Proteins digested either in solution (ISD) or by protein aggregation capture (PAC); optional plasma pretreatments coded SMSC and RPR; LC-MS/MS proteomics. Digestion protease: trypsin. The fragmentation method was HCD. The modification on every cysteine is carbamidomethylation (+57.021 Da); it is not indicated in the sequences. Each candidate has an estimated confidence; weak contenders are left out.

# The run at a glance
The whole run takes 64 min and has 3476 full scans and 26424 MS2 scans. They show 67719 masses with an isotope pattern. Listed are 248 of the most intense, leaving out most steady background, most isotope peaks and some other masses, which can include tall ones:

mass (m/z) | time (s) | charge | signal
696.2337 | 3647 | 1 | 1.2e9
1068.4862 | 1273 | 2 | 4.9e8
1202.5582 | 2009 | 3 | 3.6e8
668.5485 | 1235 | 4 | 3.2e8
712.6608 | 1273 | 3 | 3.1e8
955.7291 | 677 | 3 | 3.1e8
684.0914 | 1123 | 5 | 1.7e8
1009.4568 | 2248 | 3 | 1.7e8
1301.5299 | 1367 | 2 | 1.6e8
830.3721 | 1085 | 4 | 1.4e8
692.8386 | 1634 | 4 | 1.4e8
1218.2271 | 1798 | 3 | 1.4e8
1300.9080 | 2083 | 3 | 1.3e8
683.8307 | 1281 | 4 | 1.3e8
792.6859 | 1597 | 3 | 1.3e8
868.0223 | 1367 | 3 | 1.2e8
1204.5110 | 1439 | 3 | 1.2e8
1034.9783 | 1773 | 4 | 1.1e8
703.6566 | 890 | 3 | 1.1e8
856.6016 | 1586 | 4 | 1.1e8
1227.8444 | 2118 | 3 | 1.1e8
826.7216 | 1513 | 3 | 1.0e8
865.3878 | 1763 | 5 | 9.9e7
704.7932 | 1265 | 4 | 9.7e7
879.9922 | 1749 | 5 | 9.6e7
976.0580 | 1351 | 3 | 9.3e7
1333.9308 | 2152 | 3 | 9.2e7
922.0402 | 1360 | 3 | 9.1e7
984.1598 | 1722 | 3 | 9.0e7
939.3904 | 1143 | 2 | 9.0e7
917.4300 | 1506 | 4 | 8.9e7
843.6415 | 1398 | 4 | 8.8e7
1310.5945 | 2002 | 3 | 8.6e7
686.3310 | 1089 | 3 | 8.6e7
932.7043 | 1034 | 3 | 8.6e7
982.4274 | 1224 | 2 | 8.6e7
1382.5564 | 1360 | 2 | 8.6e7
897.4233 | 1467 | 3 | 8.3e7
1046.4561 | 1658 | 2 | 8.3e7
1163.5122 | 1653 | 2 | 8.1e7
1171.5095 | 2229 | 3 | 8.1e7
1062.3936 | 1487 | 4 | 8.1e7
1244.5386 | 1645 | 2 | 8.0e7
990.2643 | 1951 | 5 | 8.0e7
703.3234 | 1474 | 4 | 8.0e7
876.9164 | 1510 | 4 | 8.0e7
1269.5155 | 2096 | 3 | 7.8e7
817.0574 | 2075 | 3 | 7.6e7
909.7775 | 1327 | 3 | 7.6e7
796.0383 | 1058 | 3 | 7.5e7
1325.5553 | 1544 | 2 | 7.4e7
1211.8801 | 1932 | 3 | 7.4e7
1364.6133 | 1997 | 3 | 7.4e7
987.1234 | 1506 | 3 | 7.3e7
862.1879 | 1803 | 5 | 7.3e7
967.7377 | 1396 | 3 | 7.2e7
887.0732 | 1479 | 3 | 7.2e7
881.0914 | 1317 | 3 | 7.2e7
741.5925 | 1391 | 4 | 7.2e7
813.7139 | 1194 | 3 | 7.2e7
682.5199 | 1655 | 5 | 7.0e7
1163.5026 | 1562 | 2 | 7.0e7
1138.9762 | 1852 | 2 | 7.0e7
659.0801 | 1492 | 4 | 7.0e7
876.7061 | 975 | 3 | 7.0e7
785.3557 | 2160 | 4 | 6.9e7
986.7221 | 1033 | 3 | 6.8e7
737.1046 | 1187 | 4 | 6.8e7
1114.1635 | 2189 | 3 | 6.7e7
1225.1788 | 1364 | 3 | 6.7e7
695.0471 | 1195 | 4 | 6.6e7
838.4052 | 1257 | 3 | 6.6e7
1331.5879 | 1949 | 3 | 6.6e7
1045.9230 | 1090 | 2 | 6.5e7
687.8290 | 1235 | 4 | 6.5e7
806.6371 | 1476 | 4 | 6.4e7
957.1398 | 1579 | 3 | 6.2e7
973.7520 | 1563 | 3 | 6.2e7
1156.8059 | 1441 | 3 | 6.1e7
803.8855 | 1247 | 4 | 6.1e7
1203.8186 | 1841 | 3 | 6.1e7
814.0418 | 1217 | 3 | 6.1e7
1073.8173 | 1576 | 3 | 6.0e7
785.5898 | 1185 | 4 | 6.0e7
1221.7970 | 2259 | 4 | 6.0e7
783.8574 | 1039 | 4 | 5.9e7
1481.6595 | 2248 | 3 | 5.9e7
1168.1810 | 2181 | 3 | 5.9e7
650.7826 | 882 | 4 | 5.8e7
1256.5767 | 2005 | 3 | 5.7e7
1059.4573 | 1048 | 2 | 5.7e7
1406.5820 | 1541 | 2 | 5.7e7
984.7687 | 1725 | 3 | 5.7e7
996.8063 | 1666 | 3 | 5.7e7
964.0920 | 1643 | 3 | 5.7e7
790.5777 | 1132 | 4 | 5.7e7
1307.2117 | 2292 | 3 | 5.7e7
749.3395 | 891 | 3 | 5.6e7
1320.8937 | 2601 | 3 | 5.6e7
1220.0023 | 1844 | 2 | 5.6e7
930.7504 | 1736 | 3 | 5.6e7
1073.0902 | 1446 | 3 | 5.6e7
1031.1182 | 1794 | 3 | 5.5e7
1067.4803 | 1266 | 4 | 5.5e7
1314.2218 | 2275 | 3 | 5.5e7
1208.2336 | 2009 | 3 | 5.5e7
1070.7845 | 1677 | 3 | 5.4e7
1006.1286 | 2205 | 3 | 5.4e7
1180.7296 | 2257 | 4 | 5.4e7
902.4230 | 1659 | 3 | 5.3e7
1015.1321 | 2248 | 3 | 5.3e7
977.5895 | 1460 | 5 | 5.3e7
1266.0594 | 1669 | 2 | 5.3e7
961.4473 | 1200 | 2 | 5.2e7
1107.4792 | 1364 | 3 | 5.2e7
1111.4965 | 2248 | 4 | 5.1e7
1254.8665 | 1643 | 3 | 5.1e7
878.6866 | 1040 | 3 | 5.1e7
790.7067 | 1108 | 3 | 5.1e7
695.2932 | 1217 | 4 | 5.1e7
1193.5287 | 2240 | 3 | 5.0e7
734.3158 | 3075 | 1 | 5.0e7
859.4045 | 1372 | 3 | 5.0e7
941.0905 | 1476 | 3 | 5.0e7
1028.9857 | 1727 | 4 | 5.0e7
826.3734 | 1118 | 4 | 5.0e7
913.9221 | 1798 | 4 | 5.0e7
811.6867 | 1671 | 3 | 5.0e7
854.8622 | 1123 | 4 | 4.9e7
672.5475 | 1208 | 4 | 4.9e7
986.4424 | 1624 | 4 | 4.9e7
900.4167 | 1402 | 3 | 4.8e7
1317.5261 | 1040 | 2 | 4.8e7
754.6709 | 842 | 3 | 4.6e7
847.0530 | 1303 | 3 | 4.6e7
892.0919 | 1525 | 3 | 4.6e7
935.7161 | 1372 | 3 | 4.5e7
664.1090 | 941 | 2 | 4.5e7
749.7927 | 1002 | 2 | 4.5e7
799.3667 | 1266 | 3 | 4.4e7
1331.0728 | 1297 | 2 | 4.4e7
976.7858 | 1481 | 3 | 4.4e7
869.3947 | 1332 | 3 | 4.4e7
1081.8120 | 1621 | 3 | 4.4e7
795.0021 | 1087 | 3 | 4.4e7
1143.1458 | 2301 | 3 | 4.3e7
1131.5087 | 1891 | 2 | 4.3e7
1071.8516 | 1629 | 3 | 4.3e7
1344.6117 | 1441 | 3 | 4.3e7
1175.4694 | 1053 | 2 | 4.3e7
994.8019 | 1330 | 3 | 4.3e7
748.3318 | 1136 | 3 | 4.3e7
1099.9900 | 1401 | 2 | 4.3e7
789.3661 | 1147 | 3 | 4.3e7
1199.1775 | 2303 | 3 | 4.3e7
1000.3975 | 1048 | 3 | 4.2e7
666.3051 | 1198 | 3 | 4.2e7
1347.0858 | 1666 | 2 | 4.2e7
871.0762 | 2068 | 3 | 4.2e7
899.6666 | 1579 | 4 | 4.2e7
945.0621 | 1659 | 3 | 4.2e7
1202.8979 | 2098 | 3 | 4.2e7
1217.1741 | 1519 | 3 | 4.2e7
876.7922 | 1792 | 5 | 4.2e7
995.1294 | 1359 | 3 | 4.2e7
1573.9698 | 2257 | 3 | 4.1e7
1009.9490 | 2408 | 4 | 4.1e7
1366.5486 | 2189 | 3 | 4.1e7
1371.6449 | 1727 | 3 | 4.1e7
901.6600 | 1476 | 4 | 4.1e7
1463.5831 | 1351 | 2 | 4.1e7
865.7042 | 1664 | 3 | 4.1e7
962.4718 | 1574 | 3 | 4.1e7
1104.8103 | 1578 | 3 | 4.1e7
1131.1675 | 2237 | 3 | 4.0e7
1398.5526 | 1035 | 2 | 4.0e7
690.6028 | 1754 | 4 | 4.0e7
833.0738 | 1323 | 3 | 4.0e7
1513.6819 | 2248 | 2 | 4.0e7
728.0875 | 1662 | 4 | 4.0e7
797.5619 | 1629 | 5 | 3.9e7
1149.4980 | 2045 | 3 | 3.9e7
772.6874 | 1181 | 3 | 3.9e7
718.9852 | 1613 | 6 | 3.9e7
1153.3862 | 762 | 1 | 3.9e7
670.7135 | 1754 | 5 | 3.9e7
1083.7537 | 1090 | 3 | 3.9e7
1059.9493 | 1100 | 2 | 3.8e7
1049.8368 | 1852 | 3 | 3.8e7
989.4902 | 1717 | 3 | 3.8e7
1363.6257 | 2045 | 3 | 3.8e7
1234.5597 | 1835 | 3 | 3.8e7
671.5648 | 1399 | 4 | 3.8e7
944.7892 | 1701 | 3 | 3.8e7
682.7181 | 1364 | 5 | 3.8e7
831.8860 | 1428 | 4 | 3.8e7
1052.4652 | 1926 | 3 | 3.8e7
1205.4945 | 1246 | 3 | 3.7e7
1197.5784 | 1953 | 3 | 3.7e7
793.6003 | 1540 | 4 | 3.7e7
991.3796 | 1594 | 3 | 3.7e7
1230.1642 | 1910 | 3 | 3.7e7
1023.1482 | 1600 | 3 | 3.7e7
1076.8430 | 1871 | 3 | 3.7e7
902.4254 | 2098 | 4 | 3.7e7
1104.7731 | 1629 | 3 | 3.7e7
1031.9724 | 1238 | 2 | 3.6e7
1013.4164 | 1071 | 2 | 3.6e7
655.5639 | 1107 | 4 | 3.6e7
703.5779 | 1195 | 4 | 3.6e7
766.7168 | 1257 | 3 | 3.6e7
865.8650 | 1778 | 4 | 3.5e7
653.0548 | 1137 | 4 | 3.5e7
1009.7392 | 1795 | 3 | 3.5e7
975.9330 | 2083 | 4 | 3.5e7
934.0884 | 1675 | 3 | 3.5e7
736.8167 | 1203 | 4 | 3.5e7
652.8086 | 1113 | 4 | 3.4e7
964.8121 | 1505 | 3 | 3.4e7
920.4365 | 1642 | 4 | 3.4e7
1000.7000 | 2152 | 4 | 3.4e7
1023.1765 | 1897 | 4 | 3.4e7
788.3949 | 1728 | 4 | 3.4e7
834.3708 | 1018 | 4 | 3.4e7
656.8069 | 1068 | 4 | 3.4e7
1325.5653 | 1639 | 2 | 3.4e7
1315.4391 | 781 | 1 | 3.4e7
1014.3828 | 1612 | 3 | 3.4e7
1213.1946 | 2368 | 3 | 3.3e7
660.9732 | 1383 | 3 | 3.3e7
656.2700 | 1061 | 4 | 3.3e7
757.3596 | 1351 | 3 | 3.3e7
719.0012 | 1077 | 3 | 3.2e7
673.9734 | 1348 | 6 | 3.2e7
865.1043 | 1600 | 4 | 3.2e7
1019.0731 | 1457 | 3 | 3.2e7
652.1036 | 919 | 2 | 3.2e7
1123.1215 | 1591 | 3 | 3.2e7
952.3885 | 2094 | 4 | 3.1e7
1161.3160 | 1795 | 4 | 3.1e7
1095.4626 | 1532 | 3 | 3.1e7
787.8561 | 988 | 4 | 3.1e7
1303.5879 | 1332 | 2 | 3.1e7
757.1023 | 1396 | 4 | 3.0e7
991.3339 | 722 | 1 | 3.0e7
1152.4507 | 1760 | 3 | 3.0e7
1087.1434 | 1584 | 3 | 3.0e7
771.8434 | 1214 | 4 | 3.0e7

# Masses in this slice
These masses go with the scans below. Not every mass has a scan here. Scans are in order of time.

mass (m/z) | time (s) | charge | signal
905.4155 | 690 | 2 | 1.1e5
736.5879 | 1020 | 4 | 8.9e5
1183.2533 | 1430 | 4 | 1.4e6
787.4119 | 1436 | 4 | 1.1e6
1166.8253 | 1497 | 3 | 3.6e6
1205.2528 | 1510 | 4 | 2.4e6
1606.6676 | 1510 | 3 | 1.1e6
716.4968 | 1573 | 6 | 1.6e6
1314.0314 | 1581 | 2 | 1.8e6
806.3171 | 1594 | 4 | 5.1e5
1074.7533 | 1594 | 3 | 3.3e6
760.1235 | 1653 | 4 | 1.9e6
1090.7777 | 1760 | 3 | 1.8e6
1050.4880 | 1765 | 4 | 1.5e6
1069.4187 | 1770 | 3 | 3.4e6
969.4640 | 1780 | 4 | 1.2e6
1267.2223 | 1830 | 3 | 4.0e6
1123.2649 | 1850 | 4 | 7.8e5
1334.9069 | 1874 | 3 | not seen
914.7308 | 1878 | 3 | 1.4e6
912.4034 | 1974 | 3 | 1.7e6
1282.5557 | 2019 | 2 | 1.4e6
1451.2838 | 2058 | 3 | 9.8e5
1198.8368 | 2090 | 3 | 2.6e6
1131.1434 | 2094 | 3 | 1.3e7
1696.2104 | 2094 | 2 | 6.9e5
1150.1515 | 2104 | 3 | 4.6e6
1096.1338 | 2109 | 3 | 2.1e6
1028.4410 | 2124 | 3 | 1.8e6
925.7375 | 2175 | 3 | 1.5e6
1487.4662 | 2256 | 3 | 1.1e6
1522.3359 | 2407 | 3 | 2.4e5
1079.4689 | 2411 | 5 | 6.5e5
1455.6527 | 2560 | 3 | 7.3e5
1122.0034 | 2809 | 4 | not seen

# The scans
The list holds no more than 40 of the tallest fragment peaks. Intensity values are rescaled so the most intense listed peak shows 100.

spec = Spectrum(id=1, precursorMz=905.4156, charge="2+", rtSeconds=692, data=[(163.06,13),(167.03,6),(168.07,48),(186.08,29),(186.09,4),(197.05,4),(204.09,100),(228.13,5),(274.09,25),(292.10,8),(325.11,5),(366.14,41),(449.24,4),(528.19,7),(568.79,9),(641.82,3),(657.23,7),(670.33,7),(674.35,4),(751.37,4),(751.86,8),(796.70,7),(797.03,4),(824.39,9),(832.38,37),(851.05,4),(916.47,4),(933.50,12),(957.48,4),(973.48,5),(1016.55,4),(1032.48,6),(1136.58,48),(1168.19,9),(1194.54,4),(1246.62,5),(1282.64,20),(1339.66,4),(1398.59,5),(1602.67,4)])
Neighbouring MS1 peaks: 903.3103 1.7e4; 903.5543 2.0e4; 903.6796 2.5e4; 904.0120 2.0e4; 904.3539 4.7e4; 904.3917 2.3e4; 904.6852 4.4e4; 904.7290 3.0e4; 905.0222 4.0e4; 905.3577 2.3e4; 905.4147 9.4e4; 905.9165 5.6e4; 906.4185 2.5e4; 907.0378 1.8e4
Fragment annotation:
y4	449.24
b2 +NL	228.13
ox HexNAc-2H2O	168.07
ox HexNAc-H2O	186.08
ox HexNAc	204.09
ox HexHexNAc	366.14
ox Hex2HexNAc	528.19
Y1(2+)	568.79
Y1+Fuc(2+)	641.82
Y2(2+)	670.33
Y3(2+)	751.37
Y4(2+)	832.38
Y0	933.50
Y1	1136.58
Y1+Fuc	1282.64
Y2	1339.66
Putative peptide: NLEKNSTK, glycosylated (about 876 Da of glycan, composition uncertain)
Conf.: probable, 90%

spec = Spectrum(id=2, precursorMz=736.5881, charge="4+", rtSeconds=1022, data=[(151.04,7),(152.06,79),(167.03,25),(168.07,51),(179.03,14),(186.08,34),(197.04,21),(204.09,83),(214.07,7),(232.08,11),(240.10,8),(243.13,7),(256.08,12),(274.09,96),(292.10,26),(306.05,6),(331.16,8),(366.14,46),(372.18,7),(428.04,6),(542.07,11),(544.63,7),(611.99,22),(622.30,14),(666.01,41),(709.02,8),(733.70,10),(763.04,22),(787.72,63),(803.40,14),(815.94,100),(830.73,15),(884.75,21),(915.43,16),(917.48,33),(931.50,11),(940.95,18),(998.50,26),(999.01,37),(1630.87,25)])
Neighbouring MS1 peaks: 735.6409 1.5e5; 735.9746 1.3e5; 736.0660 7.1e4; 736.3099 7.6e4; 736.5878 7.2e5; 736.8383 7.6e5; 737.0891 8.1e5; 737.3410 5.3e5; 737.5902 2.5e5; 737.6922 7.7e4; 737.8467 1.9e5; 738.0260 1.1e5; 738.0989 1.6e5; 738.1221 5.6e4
Fragment annotation: -
Putative peptide: no peptide assigned

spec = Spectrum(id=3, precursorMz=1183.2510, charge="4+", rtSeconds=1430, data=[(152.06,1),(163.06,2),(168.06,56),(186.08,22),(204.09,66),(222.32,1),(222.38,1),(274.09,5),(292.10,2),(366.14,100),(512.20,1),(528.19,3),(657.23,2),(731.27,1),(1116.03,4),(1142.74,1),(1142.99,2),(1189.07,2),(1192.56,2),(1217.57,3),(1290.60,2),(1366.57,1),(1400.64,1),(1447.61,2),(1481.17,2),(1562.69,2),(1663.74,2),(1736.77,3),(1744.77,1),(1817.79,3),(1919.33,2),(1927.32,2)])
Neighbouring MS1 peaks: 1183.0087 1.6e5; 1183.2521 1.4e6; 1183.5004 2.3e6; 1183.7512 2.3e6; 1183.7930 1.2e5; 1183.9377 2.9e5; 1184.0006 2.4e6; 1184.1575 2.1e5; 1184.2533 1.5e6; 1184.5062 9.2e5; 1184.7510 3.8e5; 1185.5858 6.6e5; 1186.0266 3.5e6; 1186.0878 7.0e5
Fragment annotation: -
Putative peptide: unassigned

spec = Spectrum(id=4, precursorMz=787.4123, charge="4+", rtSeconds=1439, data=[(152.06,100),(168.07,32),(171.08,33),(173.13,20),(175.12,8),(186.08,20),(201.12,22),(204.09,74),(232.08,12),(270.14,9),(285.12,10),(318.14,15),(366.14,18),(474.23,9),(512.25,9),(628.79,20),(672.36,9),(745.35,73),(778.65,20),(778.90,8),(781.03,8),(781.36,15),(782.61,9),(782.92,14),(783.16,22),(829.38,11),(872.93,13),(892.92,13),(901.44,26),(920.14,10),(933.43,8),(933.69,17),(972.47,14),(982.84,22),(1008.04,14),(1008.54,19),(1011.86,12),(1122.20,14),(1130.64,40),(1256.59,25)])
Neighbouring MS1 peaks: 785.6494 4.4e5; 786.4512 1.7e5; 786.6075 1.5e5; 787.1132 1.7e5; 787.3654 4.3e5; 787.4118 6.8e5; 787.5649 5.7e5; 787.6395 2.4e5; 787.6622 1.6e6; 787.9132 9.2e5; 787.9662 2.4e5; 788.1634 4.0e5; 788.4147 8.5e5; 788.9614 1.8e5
Fragment annotation:
y12	1130.64
y21(2+)	1008.04
y21(3+)	672.36
y28(3+)	920.14
y30(3+) +ST	982.84
y31(3+) +S	1011.86
b2 +LS	201.12
b3-H2O	270.14
a2	173.13
precursor-H2O(4+)	782.92
precursor-NH3(4+)	783.16
y21(2+) iso1	1008.54
Putative peptide: LSSTTQNNTGKPATSSANQKPVGLTGLATSSK
Conf.: uncertain, 60%
Alternative assignments: other (uncertain, 40%)

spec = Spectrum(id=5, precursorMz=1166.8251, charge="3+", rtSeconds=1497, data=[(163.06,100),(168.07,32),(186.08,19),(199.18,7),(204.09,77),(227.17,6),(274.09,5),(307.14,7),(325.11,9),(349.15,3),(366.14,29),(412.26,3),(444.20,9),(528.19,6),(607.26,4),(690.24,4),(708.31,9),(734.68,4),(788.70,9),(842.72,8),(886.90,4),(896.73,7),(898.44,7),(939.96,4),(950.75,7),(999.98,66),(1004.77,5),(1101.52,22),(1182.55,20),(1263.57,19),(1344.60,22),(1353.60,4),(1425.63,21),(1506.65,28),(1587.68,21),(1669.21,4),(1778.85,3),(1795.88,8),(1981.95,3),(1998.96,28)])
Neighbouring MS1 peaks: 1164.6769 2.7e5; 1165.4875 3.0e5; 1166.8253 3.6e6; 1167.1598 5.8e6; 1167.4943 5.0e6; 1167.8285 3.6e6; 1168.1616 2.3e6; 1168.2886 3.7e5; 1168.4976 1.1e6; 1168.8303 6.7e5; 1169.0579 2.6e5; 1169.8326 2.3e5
Fragment annotation:
y2 +CK	307.14
y3 +H	444.20
y4 +Y	607.26
y5 +T	708.31
b2 +LL	227.17
b4 +AN	412.26
a2	199.18
ox HexNAc-2H2O	168.07
ox HexNAc-H2O	186.08
ox HexNAc	204.09
ox HexHexNAc	366.14
ox Hex2HexNAc	528.19
Y2(3+)	734.68
Y3(3+)	788.70
Y4(3+)	842.72
Y5(3+)	896.73
Y0(2+)	898.44
Y1(2+)	999.98
Y2(2+)	1101.52
Y3(2+)	1182.55
Y4(2+)	1263.57
Y5(2+)	1344.60
Y0	1795.88
Y1	1998.96
internal-ANY	349.15
Putative peptide: LLANYASQNITYHCK plus an N-glycan near 1703 Da; its composition is open
Conf.: probable, 90%

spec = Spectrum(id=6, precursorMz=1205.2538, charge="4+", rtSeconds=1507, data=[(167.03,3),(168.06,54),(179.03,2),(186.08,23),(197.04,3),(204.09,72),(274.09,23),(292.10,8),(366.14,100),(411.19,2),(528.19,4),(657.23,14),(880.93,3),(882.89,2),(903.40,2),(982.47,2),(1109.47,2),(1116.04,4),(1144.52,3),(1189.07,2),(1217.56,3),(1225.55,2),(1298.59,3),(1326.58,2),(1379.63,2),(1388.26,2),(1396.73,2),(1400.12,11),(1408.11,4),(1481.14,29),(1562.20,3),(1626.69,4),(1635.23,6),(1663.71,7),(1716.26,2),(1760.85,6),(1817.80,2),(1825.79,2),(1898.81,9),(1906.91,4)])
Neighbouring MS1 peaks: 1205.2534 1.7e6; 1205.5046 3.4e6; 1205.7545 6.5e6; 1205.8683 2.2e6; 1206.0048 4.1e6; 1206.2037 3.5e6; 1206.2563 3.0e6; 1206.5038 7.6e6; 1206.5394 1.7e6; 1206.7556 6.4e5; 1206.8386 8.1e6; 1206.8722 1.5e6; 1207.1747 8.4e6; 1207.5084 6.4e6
Fragment annotation: -
Putative peptide: no reliable match

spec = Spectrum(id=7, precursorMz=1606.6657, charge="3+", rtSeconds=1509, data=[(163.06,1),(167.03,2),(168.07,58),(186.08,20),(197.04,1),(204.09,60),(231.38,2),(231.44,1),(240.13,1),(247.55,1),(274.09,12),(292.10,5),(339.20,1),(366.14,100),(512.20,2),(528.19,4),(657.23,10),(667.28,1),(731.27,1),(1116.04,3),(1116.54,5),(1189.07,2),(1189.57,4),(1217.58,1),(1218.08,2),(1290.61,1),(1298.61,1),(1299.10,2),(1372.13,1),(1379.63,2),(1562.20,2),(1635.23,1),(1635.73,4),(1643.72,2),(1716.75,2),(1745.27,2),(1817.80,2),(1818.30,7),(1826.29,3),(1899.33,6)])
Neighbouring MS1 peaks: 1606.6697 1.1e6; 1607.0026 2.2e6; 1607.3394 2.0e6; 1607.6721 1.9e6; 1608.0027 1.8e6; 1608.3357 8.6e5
Fragment annotation: -
Putative peptide: unassigned

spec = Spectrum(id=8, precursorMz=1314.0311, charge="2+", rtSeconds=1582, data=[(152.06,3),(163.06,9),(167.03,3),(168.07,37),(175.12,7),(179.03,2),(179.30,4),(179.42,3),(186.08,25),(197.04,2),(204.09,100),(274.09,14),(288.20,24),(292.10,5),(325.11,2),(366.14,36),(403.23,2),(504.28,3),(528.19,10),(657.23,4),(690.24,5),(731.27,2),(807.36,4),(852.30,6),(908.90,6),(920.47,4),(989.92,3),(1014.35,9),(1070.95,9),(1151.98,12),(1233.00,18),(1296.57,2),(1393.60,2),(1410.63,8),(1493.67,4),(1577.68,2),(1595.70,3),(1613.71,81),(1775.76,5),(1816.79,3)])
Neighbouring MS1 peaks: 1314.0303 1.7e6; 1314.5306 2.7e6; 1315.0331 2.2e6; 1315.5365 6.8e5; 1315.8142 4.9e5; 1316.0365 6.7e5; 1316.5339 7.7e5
Fragment annotation:
y1 +R	175.12
y2 +L	288.20
y3 +D	403.23
y4 +T	504.28
ox HexNAc-2H2O	168.07
ox HexNAc-H2O	186.08
ox HexNAc	204.09
ox HexHexNAc	366.14
ox Hex2HexNAc	528.19
Y1(2+)	807.36
Y2(2+)	908.90
Y3(2+)	989.92
Y4(2+)	1070.95
Y5(2+)	1151.98
Y0	1410.63
Y1	1613.71
Y2	1816.79
Putative peptide: MSVCTDNVTDLR with an N-glycan of about 1216 Da, composition not settled
Conf.: probable, 90%

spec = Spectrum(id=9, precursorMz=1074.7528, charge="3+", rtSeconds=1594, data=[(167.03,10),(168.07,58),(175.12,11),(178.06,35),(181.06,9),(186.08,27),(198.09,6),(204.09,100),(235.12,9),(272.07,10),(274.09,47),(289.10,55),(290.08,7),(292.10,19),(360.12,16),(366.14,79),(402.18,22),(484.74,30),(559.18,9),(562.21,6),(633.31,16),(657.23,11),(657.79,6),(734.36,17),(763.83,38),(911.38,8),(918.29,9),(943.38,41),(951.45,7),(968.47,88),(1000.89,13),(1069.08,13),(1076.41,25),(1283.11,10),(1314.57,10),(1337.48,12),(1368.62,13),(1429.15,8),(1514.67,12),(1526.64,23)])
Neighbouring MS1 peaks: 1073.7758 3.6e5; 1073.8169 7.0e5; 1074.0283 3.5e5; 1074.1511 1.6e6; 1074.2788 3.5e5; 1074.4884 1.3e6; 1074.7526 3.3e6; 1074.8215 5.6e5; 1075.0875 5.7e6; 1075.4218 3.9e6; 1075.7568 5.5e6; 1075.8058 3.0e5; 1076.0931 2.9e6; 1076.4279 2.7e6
Fragment annotation:
y1 +R	175.12
y5	633.31
y6 +T	734.36
y8 +PH	968.47
y8(2+)	484.74
y11 +ACD	1314.57
y11(2+)	657.79
y13 +PD	1526.64
y13(2+)	763.83
y16(2+) +PM[Oxidation]D	943.38
y17(2+) +D	1000.89
b2 +CQ	289.10
b3 +L	402.18
b4 +C	562.21
b11	1337.48
y8-NH3	951.45
y16-CH4SO(2+)	911.38
b2-NH3	272.07
precursor-NH3(3+)	1069.08
internal-PH	235.12
internal-CE	290.08
internal-DPM[Oxidation]	360.12
internal-PDACD	559.18
Putative peptide: CQLCECSGNIDPM[Oxidation]DPDACDPHTGQCLR
Conf.: probable, 90%

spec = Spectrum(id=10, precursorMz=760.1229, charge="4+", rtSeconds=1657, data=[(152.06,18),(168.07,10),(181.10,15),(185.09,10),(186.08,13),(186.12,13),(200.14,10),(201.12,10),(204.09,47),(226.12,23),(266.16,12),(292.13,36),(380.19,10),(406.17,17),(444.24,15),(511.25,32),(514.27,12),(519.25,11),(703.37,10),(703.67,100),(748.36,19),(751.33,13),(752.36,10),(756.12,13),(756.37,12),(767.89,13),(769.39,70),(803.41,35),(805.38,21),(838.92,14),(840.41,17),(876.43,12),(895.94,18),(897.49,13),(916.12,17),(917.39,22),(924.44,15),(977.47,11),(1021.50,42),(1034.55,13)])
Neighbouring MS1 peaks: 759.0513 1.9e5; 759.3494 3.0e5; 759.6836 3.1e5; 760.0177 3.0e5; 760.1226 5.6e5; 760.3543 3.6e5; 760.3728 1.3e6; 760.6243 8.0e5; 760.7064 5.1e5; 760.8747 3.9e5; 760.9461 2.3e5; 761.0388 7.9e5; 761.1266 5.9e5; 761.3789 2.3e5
Fragment annotation:
y5	514.27
y8 +PSA	769.39
y9 +K	897.49
y10 +H	1034.55
y14(2+)	703.37
y15(2+) +E	767.89
y16(2+) +A	803.41
y17(2+) +A	838.92
y18(2+) +N	895.94
y25(3+)	840.41
y27(3+) +NI	916.12
b2 +YQ	292.13
b3 +N	406.17
b4 +I	519.25
y8-NH3	752.36
Putative peptide: YQNIQDGSLDLNAAESGVQHKPSAPQGGR
Conf.: probable, 90%

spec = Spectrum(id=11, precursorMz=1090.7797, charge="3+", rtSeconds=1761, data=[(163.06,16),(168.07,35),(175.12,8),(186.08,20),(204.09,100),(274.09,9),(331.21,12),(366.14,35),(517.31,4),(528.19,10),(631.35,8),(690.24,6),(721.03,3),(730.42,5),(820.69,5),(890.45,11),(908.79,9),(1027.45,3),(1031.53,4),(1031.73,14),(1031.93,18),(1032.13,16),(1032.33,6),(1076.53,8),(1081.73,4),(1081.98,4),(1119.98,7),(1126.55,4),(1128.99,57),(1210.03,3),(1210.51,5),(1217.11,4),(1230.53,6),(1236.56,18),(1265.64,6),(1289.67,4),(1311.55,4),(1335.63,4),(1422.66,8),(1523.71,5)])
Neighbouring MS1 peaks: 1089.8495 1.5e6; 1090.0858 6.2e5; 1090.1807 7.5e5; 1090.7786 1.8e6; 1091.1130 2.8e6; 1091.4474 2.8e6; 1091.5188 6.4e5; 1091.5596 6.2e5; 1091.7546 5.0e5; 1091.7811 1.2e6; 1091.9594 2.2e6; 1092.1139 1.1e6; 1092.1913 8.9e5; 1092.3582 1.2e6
Fragment annotation:
y1 +R	175.12
y3 +GV	331.21
y5 +SV	517.31
y6 +N	631.35
y7 +V	730.42
y8 +C	890.45
y9 +W	1076.53
y10 +C	1236.56
y11 +V	1335.63
y12 +S	1422.66
y13 +T	1523.71
ox HexNAc-2H2O	168.07
ox HexNAc-H2O	186.08
ox HexNAc	204.09
ox HexHexNAc	366.14
ox Hex2HexNAc	528.19
Y2(3+)	820.69
Y0(2+)	1027.45
Y1(2+)	1128.99
Y2(2+)	1230.53
Y3(2+)	1311.55
Putative peptide: QCNQTSVCWCVNSVGVR with an N-glycan of about 1216 Da, composition not settled
Conf.: probable, 90%

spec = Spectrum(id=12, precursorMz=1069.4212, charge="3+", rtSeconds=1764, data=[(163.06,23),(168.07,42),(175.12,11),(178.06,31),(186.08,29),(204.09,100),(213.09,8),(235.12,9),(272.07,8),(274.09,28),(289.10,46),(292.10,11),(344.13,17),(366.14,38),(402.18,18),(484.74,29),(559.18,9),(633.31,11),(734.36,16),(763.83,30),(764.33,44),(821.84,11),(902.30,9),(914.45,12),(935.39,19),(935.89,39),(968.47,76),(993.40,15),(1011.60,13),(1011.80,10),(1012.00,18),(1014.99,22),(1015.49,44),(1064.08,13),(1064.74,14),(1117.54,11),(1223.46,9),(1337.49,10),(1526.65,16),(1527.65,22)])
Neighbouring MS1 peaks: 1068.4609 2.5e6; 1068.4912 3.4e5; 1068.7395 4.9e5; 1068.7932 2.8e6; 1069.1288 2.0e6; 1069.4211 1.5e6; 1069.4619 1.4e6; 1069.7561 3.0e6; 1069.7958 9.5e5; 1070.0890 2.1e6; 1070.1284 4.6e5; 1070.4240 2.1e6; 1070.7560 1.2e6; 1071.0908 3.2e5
Relative to scan 9, the neutral mass is about 15.99 Da lighter. Shared peaks include scan 9's b11, y1, y5, y6, y8, y8(2+), y13 and y13(2+). Shifted by that mass, divided by the ion's charge: that scan's y16(2+) to 935.39.
Fragment annotation:
y1 +R	175.12
y5	633.31
y6 +T	734.36
y8 +PH	968.47
y8(2+)	484.74
y13	1526.65
y13(2+)	763.83
y16(2+) +PMD	935.39
b2 +CQ	289.10
b3 +L	402.18
b11	1337.49
b2-NH3	272.07
internal-DPM	344.13
internal-PDACD	559.18
y13(2+) iso1	764.33
y16(2+) iso1	935.89
y13 iso1	1527.65
Putative peptide: CQLCECSGNIDPMDPDACDPHTGQCLR
Conf.: probable, 90%

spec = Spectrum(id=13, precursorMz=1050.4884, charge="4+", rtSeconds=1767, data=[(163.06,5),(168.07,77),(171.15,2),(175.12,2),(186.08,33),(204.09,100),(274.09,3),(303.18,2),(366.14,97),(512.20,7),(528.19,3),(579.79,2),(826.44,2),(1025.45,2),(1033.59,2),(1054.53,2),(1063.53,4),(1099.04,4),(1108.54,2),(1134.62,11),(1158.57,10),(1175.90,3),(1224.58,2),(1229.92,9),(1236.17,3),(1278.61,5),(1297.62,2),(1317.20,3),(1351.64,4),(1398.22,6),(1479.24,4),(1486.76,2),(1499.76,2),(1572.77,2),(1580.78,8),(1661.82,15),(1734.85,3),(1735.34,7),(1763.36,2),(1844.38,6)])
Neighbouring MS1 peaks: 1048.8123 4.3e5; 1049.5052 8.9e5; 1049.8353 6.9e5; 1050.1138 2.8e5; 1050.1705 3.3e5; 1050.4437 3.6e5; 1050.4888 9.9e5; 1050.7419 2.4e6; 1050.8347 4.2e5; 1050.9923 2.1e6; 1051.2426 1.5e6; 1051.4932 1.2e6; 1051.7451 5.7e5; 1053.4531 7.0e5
Fragment annotation: -
Putative peptide: no confident match

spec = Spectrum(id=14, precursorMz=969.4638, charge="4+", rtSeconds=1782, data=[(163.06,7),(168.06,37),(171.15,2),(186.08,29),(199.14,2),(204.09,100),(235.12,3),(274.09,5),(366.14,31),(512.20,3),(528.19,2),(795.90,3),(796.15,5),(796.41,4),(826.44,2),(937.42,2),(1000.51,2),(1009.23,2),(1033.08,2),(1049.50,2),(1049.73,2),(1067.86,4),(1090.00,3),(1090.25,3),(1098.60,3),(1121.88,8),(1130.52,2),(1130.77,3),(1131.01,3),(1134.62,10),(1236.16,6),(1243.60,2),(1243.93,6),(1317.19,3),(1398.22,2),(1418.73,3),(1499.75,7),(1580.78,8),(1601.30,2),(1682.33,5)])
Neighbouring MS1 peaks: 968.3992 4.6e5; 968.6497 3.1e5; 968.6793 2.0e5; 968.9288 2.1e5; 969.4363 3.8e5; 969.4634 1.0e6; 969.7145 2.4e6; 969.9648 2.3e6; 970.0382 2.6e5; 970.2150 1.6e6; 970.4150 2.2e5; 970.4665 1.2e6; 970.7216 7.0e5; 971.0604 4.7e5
Fragment annotation: -
Putative peptide: no peptide assigned

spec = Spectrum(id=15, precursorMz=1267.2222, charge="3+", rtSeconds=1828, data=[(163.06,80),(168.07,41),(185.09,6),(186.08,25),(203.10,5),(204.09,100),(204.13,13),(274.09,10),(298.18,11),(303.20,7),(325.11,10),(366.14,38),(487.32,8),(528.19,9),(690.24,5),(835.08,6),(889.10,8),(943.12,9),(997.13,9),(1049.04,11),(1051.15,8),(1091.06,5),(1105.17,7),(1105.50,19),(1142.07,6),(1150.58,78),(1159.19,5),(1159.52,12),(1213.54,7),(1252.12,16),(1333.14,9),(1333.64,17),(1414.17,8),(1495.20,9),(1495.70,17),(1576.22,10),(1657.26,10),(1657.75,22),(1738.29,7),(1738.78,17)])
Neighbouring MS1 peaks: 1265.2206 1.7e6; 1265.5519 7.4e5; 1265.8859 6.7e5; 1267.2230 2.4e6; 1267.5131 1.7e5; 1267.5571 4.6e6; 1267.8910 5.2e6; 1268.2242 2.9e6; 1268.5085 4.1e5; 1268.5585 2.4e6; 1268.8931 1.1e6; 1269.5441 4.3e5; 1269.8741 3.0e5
Fragment annotation:
y2 +GK	204.13
y3 +V	303.20
y5 +AL	487.32
b2 +TT	203.10
b2-H2O	185.09
b3-H2O	298.18
ox HexNAc-2H2O	168.07
ox HexNAc-H2O	186.08
ox HexNAc	204.09
ox HexHexNAc	366.14
ox Hex2HexNAc	528.19
Y2(3+)	835.08
Y3(3+)	889.10
Y4(3+)	943.12
Y5(3+)	997.13
Y0(2+)	1049.04
Y1(2+)	1150.58
Y2(2+)	1252.12
Y3(2+)	1333.14
Y4(2+)	1414.17
Y5(2+)	1495.20
Y3(2+) iso1	1333.64
Y5(2+) iso1	1495.70
Putative peptide: TTLVDNNTWNNSHIALVGK plus an N-glycan near 1703 Da; its composition is open
Conf.: probable, 90%

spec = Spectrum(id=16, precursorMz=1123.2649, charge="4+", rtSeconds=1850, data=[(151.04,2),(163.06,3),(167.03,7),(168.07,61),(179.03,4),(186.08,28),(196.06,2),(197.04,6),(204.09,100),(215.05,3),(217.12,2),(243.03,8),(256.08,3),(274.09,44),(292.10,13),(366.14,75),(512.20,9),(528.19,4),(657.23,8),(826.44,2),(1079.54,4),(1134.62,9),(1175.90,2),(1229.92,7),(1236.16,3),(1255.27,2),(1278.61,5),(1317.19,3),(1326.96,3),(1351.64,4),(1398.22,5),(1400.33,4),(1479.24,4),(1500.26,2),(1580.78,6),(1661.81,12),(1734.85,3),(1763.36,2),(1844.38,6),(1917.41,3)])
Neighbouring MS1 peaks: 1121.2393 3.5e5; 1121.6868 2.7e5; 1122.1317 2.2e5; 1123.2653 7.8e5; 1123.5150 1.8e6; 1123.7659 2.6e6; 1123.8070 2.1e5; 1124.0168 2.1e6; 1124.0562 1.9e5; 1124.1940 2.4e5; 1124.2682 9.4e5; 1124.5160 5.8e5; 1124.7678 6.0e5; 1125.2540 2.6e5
Fragment annotation: -
Putative peptide: unassigned

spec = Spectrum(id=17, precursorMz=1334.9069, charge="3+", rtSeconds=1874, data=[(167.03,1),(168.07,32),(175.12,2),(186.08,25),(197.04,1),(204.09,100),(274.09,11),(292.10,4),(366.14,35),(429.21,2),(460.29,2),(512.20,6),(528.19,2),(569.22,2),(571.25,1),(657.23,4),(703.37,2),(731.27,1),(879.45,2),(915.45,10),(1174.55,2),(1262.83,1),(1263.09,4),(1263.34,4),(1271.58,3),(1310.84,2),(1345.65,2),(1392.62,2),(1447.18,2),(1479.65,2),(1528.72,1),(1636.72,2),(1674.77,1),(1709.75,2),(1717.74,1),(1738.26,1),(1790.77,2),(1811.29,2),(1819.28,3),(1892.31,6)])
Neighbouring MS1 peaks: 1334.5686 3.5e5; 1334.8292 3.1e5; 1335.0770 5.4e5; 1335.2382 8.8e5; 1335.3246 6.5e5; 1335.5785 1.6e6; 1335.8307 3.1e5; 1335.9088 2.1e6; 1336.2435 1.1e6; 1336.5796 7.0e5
Fragment annotation: -
Putative peptide: no peptide assigned

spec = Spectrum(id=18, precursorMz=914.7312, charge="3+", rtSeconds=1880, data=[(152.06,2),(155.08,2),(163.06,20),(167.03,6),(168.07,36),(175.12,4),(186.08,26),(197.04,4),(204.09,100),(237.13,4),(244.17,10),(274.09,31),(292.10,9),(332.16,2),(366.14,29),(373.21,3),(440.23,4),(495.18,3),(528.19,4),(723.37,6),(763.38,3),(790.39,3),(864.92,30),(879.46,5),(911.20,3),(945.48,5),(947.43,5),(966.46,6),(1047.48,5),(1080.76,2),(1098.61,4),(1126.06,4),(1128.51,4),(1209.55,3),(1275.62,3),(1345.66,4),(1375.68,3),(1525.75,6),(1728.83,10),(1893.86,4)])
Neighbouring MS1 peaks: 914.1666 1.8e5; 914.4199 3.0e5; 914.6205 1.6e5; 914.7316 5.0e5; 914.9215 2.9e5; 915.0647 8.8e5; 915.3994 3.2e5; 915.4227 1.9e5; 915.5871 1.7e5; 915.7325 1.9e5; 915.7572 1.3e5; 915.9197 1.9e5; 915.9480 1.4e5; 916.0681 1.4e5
Fragment annotation: -
Putative peptide: unknown

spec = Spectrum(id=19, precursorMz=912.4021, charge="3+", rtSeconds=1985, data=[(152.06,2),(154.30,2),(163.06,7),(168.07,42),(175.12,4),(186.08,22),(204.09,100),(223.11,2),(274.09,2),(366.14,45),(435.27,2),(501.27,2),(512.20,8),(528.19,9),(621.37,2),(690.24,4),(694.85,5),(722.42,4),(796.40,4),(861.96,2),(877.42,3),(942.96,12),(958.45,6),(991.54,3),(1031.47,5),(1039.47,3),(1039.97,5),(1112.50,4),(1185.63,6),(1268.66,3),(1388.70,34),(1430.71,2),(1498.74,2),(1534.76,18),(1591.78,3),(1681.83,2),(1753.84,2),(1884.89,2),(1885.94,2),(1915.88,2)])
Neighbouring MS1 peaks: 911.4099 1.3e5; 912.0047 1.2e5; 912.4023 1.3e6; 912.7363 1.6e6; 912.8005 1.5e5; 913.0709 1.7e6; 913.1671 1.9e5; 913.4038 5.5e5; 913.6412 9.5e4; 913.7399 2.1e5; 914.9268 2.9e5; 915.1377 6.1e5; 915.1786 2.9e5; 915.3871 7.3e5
Fragment annotation:
y1 +R	175.12
y3 +LF	435.27
y5 +SV	621.37
y6 +T	722.42
a2	223.11
ox HexNAc-2H2O	168.07
ox HexNAc-H2O	186.08
ox HexNAc	204.09
ox HexHexNAc	366.14
ox HexHexNAcFuc	512.20
ox Hex2HexNAc	528.19
Y1(2+)	694.85
Y2(2+)	796.40
Y3(2+)	877.42
Y4(2+)	958.45
Y5(2+)	1039.47
Y0	1185.63
Y1	1388.70
Y1+Fuc	1534.76
Y2	1591.78
Y3	1753.84
Y4	1915.88
Y5(2+) iso1	1039.97
Putative peptide: SYNVTSVLFR, glycosylated (about 1550 Da of glycan, composition uncertain)
Conf.: probable, 90%

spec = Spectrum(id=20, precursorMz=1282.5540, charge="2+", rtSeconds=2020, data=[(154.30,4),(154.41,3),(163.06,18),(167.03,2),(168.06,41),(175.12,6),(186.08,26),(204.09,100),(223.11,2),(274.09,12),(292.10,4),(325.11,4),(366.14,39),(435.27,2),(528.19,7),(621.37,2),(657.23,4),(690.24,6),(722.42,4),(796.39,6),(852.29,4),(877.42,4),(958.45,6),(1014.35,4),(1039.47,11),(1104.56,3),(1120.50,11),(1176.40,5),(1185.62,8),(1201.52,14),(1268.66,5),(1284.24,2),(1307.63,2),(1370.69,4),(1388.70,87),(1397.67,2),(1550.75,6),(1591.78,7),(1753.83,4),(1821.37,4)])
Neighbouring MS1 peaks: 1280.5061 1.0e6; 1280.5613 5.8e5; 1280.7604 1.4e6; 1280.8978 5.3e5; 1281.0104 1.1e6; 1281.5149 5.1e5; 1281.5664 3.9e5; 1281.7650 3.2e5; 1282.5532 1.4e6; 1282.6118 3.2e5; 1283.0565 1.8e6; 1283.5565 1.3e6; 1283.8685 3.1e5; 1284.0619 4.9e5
Fragment annotation:
y1 +R	175.12
y3 +LF	435.27
y5 +SV	621.37
y6 +T	722.42
a2	223.11
ox HexNAc-2H2O	168.06
ox HexNAc-H2O	186.08
ox HexNAc	204.09
ox HexHexNAc	366.14
ox Hex2HexNAc	528.19
Y2(2+)	796.39
Y3(2+)	877.42
Y4(2+)	958.45
Y5(2+)	1039.47
Y0	1185.62
Y1	1388.70
Y2	1591.78
Y3	1753.83
Putative peptide: SYNVTSVLFR plus an N-glycan near 1378 Da; its composition is open
Conf.: probable, 90%

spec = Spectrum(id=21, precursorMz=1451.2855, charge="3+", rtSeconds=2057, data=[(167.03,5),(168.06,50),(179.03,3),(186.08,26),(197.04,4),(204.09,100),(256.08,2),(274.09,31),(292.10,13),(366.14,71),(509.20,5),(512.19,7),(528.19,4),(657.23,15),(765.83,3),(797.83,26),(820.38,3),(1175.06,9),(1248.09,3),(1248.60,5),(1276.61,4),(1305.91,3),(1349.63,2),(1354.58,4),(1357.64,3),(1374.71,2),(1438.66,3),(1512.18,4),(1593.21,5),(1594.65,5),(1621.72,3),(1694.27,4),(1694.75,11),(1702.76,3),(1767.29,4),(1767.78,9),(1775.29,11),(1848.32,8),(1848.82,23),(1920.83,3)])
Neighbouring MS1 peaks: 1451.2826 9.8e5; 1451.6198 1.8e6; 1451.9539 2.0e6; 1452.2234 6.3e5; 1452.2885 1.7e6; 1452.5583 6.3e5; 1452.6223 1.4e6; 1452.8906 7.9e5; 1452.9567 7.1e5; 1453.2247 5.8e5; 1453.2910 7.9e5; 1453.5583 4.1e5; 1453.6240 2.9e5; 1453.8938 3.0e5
Fragment annotation: -
Putative peptide: unassigned

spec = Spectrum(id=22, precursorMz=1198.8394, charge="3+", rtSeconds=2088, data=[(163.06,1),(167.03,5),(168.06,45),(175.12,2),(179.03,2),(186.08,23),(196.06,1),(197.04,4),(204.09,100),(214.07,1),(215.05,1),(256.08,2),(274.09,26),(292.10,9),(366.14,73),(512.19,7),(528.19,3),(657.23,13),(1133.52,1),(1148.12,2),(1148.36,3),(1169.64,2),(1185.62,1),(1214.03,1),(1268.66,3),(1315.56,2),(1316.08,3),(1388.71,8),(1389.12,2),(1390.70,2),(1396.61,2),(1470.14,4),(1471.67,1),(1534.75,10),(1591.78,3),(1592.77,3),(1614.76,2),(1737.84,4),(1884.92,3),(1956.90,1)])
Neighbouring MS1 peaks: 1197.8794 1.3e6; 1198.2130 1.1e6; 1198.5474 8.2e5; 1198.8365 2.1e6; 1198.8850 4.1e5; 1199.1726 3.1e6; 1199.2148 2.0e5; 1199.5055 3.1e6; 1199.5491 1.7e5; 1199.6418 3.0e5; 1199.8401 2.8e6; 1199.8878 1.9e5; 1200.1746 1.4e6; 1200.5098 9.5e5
Fragment annotation: -
Putative peptide: no confident match

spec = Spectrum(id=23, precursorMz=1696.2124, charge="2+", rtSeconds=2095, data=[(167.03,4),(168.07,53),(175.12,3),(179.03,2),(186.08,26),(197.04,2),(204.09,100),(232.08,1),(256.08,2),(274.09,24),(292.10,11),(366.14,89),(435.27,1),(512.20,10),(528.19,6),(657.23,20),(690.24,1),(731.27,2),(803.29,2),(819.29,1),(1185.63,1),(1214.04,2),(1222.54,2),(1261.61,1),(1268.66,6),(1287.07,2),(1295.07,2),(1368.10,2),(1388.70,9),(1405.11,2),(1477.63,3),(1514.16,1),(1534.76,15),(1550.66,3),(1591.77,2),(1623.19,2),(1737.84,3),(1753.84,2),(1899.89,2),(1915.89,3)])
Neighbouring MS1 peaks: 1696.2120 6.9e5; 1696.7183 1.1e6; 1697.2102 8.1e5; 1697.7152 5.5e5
Fragment annotation:
y1 +R	175.12
y3 +LF	435.27
ox HexNAc-2H2O	168.07
ox HexNAc-H2O	186.08
ox HexNAc	204.09
ox NeuAc-H2O	274.09
ox NeuAc	292.10
ox HexHexNAc	366.14
ox HexHexNAcFuc	512.20
ox Hex2HexNAc	528.19
ox HexHexNAcNeuAc	657.23
Y0	1185.63
Y1	1388.70
Y1+Fuc	1534.76
Y2	1591.77
Y2+Fuc	1737.84
Y3	1753.84
Y4	1915.89
Putative peptide: SYNVTSVLFR plus an N-glycan near 2206 Da; its composition is open
Conf.: probable, 90%

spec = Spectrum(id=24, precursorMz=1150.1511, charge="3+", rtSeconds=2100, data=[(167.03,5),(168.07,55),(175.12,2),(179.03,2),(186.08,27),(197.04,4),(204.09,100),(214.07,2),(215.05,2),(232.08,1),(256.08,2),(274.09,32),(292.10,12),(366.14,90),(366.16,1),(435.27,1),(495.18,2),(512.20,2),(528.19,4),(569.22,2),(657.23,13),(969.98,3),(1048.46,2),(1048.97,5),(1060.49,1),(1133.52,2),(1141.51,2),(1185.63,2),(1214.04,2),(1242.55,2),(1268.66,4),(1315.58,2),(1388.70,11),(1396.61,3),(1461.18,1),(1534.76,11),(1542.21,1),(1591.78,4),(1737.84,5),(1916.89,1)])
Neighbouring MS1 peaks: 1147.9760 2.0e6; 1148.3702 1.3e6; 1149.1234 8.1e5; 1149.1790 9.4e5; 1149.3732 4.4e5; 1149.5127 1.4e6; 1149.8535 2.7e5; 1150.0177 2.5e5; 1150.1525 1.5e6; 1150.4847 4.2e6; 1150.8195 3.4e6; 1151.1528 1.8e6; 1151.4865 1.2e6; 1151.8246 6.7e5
Fragment annotation:
y1 +R	175.12
y3 +LF	435.27
ox HexNAc-2H2O	168.07
ox HexNAc-H2O	186.08
ox HexNAc	204.09
ox NeuAc-H2O	274.09
ox NeuAc	292.10
ox HexHexNAc	366.14
ox HexHexNAcFuc	512.20
ox Hex2HexNAc	528.19
ox HexHexNAcNeuAc	657.23
Y0	1185.63
Y1	1388.70
Y1+Fuc	1534.76
Y2	1591.78
Y2+Fuc	1737.84
Putative peptide: SYN[Glycan:HexNAc5Hex5Fuc1NeuAc1]VTSVLFR
Conf.: probable, 90%

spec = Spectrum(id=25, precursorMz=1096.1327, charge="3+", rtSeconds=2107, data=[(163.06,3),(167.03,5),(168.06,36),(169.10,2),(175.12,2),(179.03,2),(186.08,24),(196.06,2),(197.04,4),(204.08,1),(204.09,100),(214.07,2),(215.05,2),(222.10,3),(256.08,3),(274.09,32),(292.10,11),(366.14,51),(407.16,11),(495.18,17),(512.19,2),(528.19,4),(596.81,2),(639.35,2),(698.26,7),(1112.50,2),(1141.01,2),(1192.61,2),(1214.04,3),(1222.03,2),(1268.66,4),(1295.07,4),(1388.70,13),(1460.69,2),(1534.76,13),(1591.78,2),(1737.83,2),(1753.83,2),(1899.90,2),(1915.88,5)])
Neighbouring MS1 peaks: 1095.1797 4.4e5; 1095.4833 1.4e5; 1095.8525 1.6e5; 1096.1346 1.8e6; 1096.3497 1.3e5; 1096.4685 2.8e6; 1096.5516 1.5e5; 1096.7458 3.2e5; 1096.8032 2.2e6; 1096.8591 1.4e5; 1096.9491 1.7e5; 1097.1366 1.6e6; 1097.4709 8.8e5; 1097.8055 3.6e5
Fragment annotation: -
Putative peptide: no reliable match

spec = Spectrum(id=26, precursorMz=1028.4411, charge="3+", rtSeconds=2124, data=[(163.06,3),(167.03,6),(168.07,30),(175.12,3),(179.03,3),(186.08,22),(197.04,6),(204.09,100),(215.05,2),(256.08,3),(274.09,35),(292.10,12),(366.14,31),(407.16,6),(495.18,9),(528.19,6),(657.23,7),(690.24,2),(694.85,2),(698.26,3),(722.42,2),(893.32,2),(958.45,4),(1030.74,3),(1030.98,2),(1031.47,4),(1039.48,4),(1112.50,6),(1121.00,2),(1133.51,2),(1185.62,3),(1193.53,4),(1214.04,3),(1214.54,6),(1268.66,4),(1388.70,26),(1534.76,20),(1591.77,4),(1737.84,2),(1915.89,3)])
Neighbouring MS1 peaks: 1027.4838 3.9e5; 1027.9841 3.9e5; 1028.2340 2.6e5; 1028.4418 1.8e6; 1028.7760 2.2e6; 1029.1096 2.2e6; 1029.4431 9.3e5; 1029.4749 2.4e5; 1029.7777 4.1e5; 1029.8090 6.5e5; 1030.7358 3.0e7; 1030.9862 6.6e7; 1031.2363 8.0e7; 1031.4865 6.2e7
Fragment annotation:
y1 +R	175.12
y6	722.42
ox HexNAc-2H2O	168.07
ox HexNAc-H2O	186.08
ox HexNAc	204.09
ox NeuAc-H2O	274.09
ox NeuAc	292.10
ox HexHexNAc	366.14
ox Hex2HexNAc	528.19
ox HexHexNAcNeuAc	657.23
Y1(2+)	694.85
Y4(2+)	958.45
Y5(2+)	1039.48
Y0	1185.62
Y1	1388.70
Y1+Fuc	1534.76
Y2	1591.77
Y2+Fuc	1737.84
Y4	1915.89
Putative peptide: SYN[Glycan:HexNAc4Hex4Fuc1NeuAc1]VTSVLFR
Conf.: probable, 90%

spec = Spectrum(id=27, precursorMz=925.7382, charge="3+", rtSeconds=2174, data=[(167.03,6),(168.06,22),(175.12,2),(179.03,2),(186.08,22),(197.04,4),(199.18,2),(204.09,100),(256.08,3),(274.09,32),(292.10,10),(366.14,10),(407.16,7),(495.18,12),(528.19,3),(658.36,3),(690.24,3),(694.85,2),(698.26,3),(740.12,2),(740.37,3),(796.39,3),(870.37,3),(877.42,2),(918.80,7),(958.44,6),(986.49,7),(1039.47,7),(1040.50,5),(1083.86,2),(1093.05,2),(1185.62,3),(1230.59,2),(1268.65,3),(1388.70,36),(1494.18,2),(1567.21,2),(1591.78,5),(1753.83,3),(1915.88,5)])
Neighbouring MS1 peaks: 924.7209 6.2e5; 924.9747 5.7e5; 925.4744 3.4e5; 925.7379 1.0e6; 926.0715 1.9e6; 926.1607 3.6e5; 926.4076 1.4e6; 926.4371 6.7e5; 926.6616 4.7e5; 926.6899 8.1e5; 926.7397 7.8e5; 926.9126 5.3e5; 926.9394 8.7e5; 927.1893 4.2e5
Fragment annotation: -
Putative peptide: no peptide assigned

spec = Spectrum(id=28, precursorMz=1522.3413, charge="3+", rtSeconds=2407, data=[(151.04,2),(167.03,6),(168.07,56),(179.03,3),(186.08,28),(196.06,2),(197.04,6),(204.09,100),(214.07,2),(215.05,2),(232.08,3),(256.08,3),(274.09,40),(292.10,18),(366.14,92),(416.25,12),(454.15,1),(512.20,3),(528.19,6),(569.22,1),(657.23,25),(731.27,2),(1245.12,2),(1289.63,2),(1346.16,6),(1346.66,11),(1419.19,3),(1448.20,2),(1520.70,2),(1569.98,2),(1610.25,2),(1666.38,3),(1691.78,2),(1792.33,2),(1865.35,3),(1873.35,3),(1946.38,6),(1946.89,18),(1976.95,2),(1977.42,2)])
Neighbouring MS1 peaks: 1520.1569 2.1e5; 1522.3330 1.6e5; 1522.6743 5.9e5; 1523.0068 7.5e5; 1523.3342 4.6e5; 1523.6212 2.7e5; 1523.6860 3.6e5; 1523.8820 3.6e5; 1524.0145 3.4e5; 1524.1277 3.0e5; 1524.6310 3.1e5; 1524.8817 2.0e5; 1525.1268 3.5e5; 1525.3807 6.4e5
Fragment annotation: -
Putative peptide: unknown

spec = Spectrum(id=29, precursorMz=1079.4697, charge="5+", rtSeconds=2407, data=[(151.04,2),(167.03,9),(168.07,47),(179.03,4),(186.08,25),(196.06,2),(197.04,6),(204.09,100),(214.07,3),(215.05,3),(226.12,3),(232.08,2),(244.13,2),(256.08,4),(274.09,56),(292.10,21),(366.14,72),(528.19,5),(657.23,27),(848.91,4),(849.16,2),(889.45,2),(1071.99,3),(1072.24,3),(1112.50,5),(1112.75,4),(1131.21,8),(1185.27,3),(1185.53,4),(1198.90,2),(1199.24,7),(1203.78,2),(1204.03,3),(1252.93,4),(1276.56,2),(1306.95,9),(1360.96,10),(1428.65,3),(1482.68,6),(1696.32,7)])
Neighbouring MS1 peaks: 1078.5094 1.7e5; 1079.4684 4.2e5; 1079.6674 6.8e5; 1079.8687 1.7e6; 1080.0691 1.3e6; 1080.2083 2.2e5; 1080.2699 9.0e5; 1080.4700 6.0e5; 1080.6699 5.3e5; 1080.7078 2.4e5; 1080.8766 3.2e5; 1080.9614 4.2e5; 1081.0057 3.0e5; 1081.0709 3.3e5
Fragment annotation: -
Putative peptide: unassigned

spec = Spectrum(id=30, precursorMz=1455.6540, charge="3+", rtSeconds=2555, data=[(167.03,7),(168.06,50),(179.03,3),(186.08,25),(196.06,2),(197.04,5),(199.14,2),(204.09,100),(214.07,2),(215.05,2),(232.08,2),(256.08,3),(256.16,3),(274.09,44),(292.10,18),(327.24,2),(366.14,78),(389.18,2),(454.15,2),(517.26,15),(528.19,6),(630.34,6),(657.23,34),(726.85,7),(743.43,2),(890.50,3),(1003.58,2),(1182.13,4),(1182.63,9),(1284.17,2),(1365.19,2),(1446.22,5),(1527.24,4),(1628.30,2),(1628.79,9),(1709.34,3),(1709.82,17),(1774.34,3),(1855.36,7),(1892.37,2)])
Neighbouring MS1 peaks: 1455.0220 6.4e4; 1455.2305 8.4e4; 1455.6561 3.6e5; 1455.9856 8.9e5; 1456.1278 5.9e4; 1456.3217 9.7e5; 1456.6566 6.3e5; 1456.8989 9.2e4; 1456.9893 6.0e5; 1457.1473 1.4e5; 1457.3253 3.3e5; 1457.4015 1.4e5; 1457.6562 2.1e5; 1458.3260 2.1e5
Fragment annotation: -
Putative peptide: no confident match

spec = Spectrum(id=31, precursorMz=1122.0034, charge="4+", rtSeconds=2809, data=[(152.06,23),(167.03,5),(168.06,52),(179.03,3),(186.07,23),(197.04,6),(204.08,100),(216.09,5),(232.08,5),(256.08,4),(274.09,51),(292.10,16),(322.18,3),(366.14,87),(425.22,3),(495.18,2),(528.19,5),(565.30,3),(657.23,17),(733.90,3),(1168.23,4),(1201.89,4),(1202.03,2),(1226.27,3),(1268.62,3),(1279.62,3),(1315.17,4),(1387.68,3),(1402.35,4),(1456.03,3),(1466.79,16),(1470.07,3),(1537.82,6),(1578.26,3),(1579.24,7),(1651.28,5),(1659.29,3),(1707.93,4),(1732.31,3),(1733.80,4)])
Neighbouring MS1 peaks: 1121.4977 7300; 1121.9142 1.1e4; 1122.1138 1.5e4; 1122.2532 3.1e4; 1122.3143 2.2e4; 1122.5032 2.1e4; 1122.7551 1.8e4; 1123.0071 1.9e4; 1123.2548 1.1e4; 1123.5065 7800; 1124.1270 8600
Fragment annotation:
y2 +FR	322.18
y5 +TAA	565.30
y14	1466.79
y14(2+)	733.90
y15 +A	1537.82
y17 +GL	1707.93
ox HexNAc-2H2O	168.06
ox HexNAc-H2O	186.07
ox HexNAc	204.08
ox NeuAc-H2O	274.09
ox NeuAc	292.10
ox HexHexNAc	366.14
ox Hex2HexNAc	528.19
ox HexHexNAcNeuAc	657.23
Y1+Fuc(2+)	1387.68
Y4(2+)	1578.26
Y5(2+)	1659.29
Putative peptide: N[Glycan:HexNAc4Hex5Fuc1NeuAc1]CTTLQGLAPGTAYLVTVTAAFR
Conf.: probable, 90%

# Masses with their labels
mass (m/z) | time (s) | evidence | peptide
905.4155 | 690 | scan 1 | NLEKNSTK, glycosylated (about 876 Da of glycan, composition uncertain)
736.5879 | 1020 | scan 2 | unknown
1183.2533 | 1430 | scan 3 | unknown
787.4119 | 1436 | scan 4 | LSSTTQNNTGKPATSSANQKPVGLTGLATSSK (uncertain)
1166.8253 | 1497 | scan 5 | LLANYASQNITYHCK plus an N-glycan near 1703 Da; its composition is open
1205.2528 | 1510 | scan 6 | unknown
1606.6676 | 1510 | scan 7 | unknown
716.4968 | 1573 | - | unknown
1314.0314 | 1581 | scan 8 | MSVCTDNVTDLR plus an N-glycan near 1216 Da; its composition is open
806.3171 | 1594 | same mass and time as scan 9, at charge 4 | CQLCECSGNIDPM[Oxidation]DPDACDPHTGQCLR
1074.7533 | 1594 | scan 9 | CQLCECSGNIDPM[Oxidation]DPDACDPHTGQCLR
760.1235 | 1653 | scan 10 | YQNIQDGSLDLNAAESGVQHKPSAPQGGR
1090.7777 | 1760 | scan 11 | QCNQTSVCWCVNSVGVR plus an N-glycan near 1216 Da; its composition is open
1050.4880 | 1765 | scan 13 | unknown
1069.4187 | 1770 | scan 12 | CQLCECSGNIDPMDPDACDPHTGQCLR
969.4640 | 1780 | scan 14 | unknown
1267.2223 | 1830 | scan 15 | TTLVDNNTWNNSHIALVGK plus an N-glycan near 1703 Da; its composition is open
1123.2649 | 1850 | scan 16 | unknown
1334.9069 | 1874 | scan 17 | unknown
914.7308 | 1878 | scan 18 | unknown
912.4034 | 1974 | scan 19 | SYNVTSVLFR carrying about 1550 Da of N-glycan of unsettled composition
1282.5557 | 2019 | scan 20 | SYNVTSVLFR, glycosylated (about 1378 Da of glycan, composition uncertain)
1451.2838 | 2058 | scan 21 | unknown
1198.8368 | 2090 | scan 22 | unknown
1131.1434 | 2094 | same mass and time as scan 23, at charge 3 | SYNVTSVLFR, glycosylated (about 2206 Da of glycan, composition uncertain)
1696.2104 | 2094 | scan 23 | SYNVTSVLFR with an N-glycan of about 2206 Da, composition not settled
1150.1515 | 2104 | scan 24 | SYN[Glycan:HexNAc5Hex5Fuc1NeuAc1]VTSVLFR
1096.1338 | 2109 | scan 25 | unknown
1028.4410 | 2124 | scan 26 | SYN[Glycan:HexNAc4Hex4Fuc1NeuAc1]VTSVLFR
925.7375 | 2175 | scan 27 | unknown
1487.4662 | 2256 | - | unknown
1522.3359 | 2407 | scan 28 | unknown
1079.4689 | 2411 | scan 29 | unknown
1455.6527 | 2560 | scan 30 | unknown
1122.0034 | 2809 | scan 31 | N[Glycan:HexNAc4Hex5Fuc1NeuAc1]CTTLQGLAPGTAYLVTVTAAFR